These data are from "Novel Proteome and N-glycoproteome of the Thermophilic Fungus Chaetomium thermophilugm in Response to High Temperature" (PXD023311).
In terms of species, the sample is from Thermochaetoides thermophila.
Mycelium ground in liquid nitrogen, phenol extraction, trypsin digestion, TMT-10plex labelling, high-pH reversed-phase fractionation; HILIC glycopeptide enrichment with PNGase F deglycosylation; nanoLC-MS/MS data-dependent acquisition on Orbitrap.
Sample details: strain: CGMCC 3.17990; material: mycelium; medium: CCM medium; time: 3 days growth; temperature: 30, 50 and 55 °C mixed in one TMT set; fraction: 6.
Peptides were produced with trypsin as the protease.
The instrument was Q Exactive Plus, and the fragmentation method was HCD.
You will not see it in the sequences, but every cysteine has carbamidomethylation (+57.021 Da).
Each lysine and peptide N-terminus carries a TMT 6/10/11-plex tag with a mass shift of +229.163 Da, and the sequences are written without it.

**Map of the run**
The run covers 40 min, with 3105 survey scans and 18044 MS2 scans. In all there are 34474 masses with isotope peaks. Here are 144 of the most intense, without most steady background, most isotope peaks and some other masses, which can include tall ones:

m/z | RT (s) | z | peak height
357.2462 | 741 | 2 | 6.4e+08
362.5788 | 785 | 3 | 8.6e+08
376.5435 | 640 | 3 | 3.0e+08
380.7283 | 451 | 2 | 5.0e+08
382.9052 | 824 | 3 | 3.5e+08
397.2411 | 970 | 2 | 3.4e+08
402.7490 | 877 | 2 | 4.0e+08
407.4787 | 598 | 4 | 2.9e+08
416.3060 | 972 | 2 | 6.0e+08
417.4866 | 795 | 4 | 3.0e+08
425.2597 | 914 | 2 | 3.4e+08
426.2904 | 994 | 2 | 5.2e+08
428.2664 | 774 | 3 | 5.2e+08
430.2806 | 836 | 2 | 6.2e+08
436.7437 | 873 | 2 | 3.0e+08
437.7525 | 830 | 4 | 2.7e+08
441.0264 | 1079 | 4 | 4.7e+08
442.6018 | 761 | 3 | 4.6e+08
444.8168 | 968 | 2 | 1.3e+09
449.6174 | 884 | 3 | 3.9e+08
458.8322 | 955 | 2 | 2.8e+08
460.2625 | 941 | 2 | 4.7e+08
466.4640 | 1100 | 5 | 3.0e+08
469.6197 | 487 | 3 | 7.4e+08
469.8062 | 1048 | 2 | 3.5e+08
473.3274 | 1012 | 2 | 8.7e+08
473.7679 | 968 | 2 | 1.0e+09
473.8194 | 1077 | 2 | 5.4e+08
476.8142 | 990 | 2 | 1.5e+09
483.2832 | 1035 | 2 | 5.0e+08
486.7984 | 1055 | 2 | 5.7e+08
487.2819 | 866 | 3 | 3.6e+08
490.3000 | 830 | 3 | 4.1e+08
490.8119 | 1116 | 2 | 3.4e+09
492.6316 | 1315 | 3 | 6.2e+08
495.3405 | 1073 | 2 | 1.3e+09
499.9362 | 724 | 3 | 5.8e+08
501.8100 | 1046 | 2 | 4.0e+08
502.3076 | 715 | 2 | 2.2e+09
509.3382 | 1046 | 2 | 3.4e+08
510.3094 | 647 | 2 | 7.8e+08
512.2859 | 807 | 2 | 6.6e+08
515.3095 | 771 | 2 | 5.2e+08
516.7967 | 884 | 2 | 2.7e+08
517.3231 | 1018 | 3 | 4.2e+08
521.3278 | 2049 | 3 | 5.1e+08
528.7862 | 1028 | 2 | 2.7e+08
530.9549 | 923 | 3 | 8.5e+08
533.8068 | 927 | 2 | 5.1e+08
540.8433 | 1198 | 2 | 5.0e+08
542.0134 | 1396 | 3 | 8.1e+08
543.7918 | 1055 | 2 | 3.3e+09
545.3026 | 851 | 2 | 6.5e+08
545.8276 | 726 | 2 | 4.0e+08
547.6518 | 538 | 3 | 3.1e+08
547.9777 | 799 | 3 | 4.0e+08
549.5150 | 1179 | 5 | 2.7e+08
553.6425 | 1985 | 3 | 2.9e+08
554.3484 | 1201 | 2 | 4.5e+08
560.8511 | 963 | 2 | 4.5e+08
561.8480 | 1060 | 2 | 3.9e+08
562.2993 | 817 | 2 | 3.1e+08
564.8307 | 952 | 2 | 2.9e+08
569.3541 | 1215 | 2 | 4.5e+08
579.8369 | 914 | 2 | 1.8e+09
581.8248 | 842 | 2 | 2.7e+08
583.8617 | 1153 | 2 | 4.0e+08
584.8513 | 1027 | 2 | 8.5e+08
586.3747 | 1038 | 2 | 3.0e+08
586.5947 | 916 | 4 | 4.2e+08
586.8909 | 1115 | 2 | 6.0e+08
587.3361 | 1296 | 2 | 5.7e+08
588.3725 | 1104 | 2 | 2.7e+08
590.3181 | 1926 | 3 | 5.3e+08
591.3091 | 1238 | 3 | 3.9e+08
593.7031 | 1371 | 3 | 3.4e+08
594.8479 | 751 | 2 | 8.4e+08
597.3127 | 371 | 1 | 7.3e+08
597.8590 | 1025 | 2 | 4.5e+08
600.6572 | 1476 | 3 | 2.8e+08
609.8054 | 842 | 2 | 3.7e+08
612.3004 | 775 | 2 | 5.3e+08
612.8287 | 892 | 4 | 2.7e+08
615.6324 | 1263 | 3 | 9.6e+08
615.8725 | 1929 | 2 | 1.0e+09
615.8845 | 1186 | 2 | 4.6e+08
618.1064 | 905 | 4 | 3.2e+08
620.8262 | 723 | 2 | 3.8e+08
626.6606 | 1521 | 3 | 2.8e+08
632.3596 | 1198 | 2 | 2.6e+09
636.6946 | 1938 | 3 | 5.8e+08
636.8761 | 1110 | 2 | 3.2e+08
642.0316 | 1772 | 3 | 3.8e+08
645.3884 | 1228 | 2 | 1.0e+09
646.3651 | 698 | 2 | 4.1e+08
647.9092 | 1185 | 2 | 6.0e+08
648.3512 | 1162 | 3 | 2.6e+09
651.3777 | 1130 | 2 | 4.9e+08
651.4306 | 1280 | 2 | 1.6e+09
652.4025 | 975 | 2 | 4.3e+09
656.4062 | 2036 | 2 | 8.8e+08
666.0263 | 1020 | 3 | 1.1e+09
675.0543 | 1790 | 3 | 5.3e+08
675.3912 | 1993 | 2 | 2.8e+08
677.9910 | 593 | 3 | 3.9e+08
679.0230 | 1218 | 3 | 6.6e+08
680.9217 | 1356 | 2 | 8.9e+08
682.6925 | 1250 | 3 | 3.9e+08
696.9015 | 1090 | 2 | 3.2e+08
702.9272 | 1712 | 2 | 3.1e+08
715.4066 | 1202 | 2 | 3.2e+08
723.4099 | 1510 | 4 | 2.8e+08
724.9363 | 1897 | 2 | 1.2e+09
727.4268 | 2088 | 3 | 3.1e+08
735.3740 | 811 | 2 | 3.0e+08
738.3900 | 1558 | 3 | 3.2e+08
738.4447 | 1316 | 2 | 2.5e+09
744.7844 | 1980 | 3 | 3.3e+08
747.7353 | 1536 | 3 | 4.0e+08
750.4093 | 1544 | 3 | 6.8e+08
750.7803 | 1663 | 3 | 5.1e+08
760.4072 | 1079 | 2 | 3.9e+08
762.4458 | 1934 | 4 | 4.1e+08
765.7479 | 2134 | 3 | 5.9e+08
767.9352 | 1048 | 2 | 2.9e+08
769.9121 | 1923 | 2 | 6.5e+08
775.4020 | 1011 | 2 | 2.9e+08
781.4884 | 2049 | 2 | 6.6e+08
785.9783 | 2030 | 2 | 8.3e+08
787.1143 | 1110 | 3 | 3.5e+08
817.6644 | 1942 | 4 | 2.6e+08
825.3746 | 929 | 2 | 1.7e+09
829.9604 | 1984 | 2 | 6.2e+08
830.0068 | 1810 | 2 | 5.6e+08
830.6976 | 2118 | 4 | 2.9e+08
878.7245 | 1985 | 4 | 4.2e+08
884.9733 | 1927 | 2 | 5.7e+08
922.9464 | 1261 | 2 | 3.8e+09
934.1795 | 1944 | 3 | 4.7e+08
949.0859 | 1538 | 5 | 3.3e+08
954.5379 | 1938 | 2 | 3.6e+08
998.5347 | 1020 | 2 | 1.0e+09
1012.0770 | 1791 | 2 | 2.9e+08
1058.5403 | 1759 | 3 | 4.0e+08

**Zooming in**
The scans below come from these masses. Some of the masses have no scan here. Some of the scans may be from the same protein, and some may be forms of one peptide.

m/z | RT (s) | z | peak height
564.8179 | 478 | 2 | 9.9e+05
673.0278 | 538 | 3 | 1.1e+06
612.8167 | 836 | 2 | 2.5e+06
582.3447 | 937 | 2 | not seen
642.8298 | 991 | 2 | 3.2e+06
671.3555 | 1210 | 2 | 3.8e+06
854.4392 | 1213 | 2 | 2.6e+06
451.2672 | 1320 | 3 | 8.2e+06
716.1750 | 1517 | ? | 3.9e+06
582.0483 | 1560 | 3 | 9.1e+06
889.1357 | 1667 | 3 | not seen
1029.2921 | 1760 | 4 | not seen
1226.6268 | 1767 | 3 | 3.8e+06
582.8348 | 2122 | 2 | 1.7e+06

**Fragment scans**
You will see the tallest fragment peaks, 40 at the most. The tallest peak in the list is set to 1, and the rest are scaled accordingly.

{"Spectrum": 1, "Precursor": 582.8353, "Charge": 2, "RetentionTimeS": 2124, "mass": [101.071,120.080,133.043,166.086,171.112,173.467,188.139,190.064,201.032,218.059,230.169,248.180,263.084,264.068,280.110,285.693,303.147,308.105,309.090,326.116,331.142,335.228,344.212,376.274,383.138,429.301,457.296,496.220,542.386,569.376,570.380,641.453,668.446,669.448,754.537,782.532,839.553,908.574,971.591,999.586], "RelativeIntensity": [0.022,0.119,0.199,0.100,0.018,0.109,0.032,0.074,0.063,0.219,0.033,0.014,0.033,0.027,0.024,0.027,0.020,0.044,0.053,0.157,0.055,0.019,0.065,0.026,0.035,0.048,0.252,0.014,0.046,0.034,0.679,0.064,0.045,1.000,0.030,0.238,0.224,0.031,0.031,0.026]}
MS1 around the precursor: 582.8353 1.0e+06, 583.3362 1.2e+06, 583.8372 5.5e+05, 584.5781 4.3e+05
Matched peaks:
ion	m/z
y1+ +F	166.086
y2+ +C	326.116
y3+ +G	383.138
y4+ +I	496.220
b1+ +N	344.212
b2+ +L	457.296
b3+ +L	570.380
b4+ +V	669.448
b5+ +I	782.532
b6+ +G	839.553
b7+ +C	999.586
y2-H2O+	308.105
a2+	429.301
a3+	542.386
a4+	641.453
a5+	754.537
a7+	971.591
int. IG	171.112
int. GC-CO	190.064
int. GC	218.059
int. IGC	331.142
F immonium	120.080
C(cam) immonium	133.043
cleaved tag	230.169
Suggested sequence: NLLVIGCF, very high
Source protein: 2-oxoglutarate reductase (CTHT_0028080, G0S7G7, Chaetomium thermophilum)

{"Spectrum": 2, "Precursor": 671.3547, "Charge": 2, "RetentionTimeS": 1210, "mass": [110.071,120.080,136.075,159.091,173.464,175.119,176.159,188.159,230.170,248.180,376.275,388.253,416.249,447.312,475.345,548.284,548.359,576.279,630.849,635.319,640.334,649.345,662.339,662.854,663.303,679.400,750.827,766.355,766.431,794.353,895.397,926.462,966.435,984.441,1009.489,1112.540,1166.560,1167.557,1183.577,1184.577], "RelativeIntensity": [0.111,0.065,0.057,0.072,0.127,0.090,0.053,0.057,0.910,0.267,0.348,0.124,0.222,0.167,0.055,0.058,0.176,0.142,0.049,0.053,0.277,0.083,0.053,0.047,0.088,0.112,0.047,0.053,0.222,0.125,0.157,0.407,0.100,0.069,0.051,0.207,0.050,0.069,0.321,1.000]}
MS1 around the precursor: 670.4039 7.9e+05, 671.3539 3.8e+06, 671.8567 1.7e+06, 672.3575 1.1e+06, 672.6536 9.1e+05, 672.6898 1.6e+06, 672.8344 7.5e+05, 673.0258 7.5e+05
Matched peaks:
ion	m/z
y1+ +K	376.275
y2+ +A	447.312
y3+ +T	548.359
y4+ +M	679.400
y5+ +S	766.431
y6+ +C	926.462
b1+ +W	416.249
b2+ +C	576.279
b4+ +SM	794.353
b5+ +T	895.397
b6+ +A	966.435
a1+	388.253
a2+	548.284
a3+	635.319
a4+	766.355
W immonium	159.091
cleaved tag	230.170
Suggested sequence: WCSMTAK, very high
Source protein: 1-acyl-sn-glycerol-3-phosphate acyltransferase (CTHT_0070190, G0SHJ0, Chaetomium thermophilum)

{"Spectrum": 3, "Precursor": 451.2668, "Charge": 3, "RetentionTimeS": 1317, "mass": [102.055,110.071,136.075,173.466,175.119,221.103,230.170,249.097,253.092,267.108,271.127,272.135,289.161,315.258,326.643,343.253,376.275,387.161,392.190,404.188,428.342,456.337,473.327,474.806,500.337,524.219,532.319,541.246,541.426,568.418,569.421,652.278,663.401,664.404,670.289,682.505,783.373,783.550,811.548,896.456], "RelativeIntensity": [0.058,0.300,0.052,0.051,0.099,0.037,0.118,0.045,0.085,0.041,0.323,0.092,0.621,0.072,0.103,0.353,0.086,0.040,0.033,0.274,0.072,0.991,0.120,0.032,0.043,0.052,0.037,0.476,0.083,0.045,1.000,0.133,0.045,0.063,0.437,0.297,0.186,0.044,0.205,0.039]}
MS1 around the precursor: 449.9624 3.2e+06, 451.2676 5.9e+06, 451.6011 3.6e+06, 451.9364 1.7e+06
Matched peaks:
ion	m/z
y1+ +R	175.119
y2+ +N	289.161
y3+ +D	404.188
y4+ +H	541.246
y4++	271.127
y5+ +E	670.289
y6+ +L	783.373
y6++	392.190
y7+ +L	896.456
b1+ +L	343.253
b2+ +L	456.337
b3+ +L	569.421
b4+ +L	682.505
b5+ +E	811.548
b6++ +H	474.806
b7++ +D	532.319
y2-NH3+	272.135
y3-NH3+	387.161
y4-NH3+	524.219
y5-H2O+	652.278
y5-H2O++	326.643
a1+	315.258
a2+	428.342
a3+	541.426
a5+	783.550
int. EH-H2O	249.097
int. HD	253.092
int. EH	267.108
E immonium	102.055
H immonium	110.071
cleaved tag	230.170
Suggested sequence: LLLLEHDNR, very high
Source protein: Protein-lysine N-methyltransferase EFM5 (EFM5, G0SB36, Chaetomium thermophilum)

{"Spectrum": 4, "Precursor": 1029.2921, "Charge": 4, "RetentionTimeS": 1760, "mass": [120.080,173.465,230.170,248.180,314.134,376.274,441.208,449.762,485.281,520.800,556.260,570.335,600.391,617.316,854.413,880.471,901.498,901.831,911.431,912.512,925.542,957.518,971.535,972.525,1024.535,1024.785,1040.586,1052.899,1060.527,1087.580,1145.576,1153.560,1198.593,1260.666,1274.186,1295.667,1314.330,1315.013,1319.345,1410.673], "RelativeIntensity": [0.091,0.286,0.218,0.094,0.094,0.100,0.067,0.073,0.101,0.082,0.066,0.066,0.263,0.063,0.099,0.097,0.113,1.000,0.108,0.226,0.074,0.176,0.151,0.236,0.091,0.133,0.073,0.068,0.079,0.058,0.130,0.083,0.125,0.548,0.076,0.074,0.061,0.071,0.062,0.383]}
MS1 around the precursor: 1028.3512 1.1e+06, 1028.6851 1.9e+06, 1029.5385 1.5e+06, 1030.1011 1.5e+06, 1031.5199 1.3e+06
Matched peaks:
ion	m/z
y5+	617.316
y10+	1198.593
y12+ +PD	1410.673
y17++	1145.576
b6+	854.413
b7+ +G	911.431
b9+ +IE	1153.560
b13++	912.512
b18+++	901.831
b20+++ +PD	972.525
b22+++ +IQ	1052.899
p-NH3++++	1024.785
int. PYKFD	880.471
F immonium	120.080
cleaved tag	230.170
Suggested sequence: SYATSDGIEISLKPYKFDPDIQPNEWAQGR as its M+1 isotope, high
Source protein: Dynamin-like GTPase MGM1, mitochondrial (MGM1, G0SGC7, Chaetomium thermophilum)

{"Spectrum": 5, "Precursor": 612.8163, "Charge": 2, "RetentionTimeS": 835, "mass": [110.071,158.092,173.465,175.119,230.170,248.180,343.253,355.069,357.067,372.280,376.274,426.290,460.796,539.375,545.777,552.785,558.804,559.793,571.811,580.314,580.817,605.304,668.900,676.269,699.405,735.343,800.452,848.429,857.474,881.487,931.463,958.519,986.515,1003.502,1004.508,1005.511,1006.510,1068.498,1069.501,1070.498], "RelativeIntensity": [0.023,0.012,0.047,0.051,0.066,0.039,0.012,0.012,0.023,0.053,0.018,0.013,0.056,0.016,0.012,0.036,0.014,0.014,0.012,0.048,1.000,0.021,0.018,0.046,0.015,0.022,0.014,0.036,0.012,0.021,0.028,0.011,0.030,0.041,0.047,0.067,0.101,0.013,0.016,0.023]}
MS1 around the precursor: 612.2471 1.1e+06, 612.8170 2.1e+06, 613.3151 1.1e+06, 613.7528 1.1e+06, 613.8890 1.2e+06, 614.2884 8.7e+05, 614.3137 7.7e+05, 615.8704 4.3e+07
Matched peaks:
ion	m/z
y1+ +R	175.119
y6+	735.343
y7+ +I	848.429
y1-NH3+	158.092
b2-CH4SO+	426.290
b3-CH4SO+	539.375
b4-CH4SO+	699.405
b5-CH4SO+	800.452
b6-CH4SO+	857.474
b7-CH4SO+	986.515
p-CH4SO++	580.817
cleaved tag	230.170
Suggested sequence: M[+15.9949]ILCTGER, high
Source protein: Protein-lysine N-methyltransferase EFM5 (EFM5, G0SB36, Chaetomium thermophilum)

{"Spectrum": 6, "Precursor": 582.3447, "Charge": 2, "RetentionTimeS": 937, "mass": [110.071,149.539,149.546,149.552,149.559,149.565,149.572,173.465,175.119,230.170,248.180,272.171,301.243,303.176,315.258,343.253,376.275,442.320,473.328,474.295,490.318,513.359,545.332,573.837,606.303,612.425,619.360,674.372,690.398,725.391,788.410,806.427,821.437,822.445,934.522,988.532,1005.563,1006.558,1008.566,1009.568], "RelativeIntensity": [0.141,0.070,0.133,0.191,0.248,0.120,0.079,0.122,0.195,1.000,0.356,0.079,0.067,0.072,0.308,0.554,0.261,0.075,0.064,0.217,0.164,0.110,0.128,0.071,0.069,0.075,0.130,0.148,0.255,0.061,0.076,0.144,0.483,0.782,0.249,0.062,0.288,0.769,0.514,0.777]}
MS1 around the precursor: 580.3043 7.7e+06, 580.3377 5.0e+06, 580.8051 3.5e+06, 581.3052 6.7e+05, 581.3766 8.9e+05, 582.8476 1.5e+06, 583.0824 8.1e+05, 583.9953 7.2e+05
Matched peaks:
ion	m/z
y1+ +R	175.119
y5+	619.360
y6+ +A	690.398
y7+ +M	821.437
b1+ +L	343.253
b2+ +M	474.295
b3+ +A	545.332
a1+	315.258
p-NH3++	573.837
cleaved tag	230.170
Suggested sequence: LMAPFSLR, low
Source protein: Splicing factor YJU2 (CTHT_0065640, G0SGA6, Chaetomium thermophilum), if the peptide is right

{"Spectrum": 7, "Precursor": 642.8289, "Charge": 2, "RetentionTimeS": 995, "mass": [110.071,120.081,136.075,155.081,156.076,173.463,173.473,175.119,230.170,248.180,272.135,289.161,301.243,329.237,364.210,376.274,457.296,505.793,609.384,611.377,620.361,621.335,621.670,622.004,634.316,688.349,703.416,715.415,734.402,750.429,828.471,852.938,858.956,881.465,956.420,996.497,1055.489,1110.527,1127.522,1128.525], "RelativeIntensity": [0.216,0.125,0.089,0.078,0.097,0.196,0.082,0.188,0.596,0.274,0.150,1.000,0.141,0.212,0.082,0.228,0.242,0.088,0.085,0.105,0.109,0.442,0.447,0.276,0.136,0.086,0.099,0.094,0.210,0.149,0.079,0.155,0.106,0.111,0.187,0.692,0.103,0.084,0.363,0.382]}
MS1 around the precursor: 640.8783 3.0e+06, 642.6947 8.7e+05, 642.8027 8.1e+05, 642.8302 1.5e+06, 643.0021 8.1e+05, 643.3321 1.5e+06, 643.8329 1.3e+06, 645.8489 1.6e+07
Matched peaks:
ion	m/z
y1+ +R	175.119
y2+ +N	289.161
y7+	956.420
b1+ +V	329.237
b2+ +Q	457.296
b3+ +Y	620.361
b4+ +N	734.402
b5+ +F	881.465
b6+ +D	996.497
y2-NH3+	272.135
a1+	301.243
p-NH3++	634.316
F immonium	120.081
Y immonium	136.075
cleaved tag	230.170
Suggested sequence: VQYNFDNR, very high
Source protein: Cytochrome c oxidase subunit 1 (CTHT_m000430, G1DJA5, Chaetomium thermophilum)

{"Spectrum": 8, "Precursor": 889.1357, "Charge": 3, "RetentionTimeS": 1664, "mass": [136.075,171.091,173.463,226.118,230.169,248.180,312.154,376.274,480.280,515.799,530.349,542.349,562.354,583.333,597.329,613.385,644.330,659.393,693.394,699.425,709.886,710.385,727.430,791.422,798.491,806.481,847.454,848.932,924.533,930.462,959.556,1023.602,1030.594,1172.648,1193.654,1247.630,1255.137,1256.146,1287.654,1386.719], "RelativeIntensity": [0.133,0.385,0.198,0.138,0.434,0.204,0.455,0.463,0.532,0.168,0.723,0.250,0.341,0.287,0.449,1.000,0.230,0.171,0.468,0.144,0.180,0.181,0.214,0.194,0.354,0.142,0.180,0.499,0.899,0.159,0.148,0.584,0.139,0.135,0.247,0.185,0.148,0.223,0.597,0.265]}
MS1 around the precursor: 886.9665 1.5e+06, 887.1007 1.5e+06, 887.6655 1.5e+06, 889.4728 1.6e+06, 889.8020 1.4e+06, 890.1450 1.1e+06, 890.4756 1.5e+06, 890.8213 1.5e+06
Matched peaks:
ion	m/z
y1+ +K	376.274
y2+ +W	562.354
y3+ +M	693.394
y4+ +I	806.481
y7+ +YDY	1247.630
b5+	959.556
b5++	480.280
b6+ +A	1030.594
b6++	515.799
b7+ +Y	1193.654
b7++	597.329
b9++ +PQ	709.886
b10++ +Y	791.422
b11++ +D	848.932
b12++ +Y	930.462
Y immonium	136.075
cleaved tag	230.169
b9++ isotope	710.385
Suggested sequence: AGKEDAYPQYDYIMWK, very high
Source protein: Beta-xylanase (CTHT_0039870, G0S8P5, Chaetomium thermophilum)

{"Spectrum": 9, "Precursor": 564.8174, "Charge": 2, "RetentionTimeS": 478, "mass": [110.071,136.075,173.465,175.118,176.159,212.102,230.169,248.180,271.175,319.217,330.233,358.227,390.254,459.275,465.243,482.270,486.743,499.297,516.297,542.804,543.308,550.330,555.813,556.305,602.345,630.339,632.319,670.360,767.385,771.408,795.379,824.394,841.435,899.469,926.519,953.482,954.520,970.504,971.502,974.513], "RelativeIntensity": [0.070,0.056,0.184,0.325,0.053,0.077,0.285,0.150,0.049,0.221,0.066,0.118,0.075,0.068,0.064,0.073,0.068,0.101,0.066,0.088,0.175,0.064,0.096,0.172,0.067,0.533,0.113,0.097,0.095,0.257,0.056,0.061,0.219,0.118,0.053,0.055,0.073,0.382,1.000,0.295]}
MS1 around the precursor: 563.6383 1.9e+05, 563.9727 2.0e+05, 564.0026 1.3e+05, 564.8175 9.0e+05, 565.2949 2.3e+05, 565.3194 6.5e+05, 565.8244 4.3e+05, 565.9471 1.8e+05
Matched peaks:
ion	m/z
y1+ +R	175.118
y4+ +PNL	499.297
y6+ +GN	670.360
y7+ +T	771.408
b1+ +Q	358.227
b2+ +T	459.275
b3+ +G	516.297
b4+ +N	630.339
b6+ +PN	841.435
b7+ +L	954.520
y2-NH3+	271.175
y4-NH3+	482.270
a1+	330.233
a4+	602.345
a7+	926.519
p-H2O++	555.813
p-NH3++	556.305
cleaved tag	230.169
Suggested sequence: QTGNPNLR, very high
Source protein: Major facilitator superfamily (MFS) profile domain-containing protein (CTHT_0046780, G0S9Q9, Chaetomium thermophilum)

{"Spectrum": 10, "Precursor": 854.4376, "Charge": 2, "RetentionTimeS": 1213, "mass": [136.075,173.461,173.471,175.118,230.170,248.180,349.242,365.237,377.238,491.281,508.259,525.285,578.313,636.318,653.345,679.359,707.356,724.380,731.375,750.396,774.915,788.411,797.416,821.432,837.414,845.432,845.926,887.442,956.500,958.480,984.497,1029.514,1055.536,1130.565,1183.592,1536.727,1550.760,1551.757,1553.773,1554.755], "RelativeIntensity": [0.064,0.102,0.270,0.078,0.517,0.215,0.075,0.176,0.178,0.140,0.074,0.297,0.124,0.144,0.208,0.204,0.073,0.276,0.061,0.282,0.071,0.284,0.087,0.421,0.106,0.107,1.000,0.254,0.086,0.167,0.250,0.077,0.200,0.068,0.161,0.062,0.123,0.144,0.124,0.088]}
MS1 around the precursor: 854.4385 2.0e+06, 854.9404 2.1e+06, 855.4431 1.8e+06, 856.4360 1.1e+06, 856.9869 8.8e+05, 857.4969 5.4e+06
Matched peaks:
ion	m/z
y1+ +R	175.118
b5+	731.375
p-H2O++	845.432
p-NH3++	845.926
Y immonium	136.075
cleaved tag	230.170
Suggested sequence: ADSLDETPYQIAR, low
Source protein: Nudix hydrolase domain-containing protein (CTHT_0056710, G0SCC3, Chaetomium thermophilum), if the peptide is right

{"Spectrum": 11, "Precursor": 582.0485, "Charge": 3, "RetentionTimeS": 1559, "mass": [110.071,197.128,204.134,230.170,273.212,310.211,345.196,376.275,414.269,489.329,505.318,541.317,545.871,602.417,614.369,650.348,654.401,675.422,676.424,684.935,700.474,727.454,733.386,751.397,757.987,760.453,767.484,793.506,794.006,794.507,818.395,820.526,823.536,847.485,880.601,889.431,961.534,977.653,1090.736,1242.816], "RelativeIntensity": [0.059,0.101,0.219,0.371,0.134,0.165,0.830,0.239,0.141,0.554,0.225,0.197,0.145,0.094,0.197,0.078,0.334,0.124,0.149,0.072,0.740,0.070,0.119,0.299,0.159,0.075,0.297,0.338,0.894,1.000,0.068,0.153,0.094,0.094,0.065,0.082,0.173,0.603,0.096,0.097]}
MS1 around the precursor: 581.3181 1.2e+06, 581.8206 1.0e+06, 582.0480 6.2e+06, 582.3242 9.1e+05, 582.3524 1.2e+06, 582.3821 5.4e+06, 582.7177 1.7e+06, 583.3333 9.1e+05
Matched peaks:
ion	m/z
y1+ +K	376.275
y3+ +FK	880.601
y4+ +P	977.653
y4++	489.329
y5+ +L	1090.736
y5++	545.871
y6++ +L	602.417
y8++ +PV	700.474
b1+ +D	345.196
b3+ +PV	541.317
b4+ +L	654.401
b5+ +L	767.484
b8++ +PFK	684.935
b8-NH3++	676.424
int. PV	197.128
int. PVL	310.211
cleaved tag	230.170
Suggested sequence: DPVLLPFKK, very high
Source protein: 1-acyl-sn-glycerol-3-phosphate acyltransferase (CTHT_0070190, G0SHJ0, Chaetomium thermophilum)

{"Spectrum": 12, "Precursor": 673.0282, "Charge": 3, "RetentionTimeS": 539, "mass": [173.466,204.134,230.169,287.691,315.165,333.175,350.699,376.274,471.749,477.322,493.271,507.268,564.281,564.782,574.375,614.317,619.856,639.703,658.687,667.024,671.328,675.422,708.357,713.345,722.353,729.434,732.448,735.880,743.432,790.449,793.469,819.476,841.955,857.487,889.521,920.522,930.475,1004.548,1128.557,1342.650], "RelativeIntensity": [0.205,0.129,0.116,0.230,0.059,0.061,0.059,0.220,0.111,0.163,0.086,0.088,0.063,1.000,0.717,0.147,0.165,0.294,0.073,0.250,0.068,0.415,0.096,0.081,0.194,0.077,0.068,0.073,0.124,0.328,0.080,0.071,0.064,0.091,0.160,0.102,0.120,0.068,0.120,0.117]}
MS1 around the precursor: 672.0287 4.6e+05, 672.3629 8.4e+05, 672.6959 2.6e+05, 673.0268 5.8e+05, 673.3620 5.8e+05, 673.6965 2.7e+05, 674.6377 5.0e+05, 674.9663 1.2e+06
Matched peaks:
ion	m/z
y1+ +K	376.274
y2+ +T	477.322
y3+ +P	574.375
y3++	287.691
y4+ +T	675.422
y5+ +D	790.449
y6+ +V	889.521
y7+ +D	1004.548
b4++	350.699
b7++ +GQG	471.749
b8++ +A	507.268
b9+ +D	1128.557
b9++	564.782
b10++ +V	614.317
b11+ +D	1342.650
b12++ +T	722.353
b12-H2O++	713.345
p-H2O+++	667.024
cleaved tag	230.169
Suggested sequence: RGQEGQGADVDTPTK, very high
Source protein: Transcription factor SWI6 (CTHT_0064820, G0SG28, Chaetomium thermophilum)

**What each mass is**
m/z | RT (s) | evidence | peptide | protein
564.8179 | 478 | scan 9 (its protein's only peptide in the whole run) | QTGNPNLR | Major facilitator superfamily (MFS) profile domain-containing protein (G0S9Q9) (rests on one peptide)
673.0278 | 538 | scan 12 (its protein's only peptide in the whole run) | RGQEGQGADVDTPTK | Transcription factor SWI6 (G0SG28) (rests on one peptide)
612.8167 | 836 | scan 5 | M[+15.9949]ILCTGER | EFM5
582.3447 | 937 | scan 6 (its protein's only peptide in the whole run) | LMAPFSLR (uncertain) | Splicing factor YJU2 (G0SGA6), if the peptide is right (rests on one peptide)
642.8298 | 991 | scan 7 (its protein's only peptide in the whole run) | VQYNFDNR | Cytochrome c oxidase subunit 1 (G1DJA5) (rests on one peptide)
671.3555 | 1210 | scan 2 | WCSMTAK | 1-acyl-sn-glycerol-3-phosphate acyltransferase (G0SHJ0)
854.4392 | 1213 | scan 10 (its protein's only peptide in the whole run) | ADSLDETPYQIAR (only a guess) | Nudix hydrolase domain-containing protein (G0SCC3), if the peptide is right (rests on one peptide)
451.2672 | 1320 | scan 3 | LLLLEHDNR | EFM5
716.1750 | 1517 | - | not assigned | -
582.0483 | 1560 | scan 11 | DPVLLPFKK | 1-acyl-sn-glycerol-3-phosphate acyltransferase (G0SHJ0)
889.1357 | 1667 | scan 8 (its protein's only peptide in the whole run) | AGKEDAYPQYDYIMWK | Beta-xylanase (G0S8P5) (rests on one peptide)
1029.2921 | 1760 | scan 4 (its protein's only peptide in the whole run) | SYATSDGIEISLKPYKFDPDIQPNEWAQGR as its M+1 isotope | MGM1 (rests on one peptide)
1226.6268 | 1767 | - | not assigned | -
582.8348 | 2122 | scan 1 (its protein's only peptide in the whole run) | NLLVIGCF | 2-oxoglutarate reductase (G0S7G7) (rests on one peptide)

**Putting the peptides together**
- Scans 2 and 11: 2 peptides of 1-acyl-sn-glycerol-3-phosphate acyltransferase (CTHT_0070190, G0SHJ0, Chaetomium thermophilum). These scans cover residues 125-131 and 191-199 of its 305 residues.
- Scans 3 and 5: 2 peptides of Protein-lysine N-methyltransferase EFM5 (EFM5, G0SB36, Chaetomium thermophilum). These scans cover residues 121-129 and 199-206 of its 255 residues.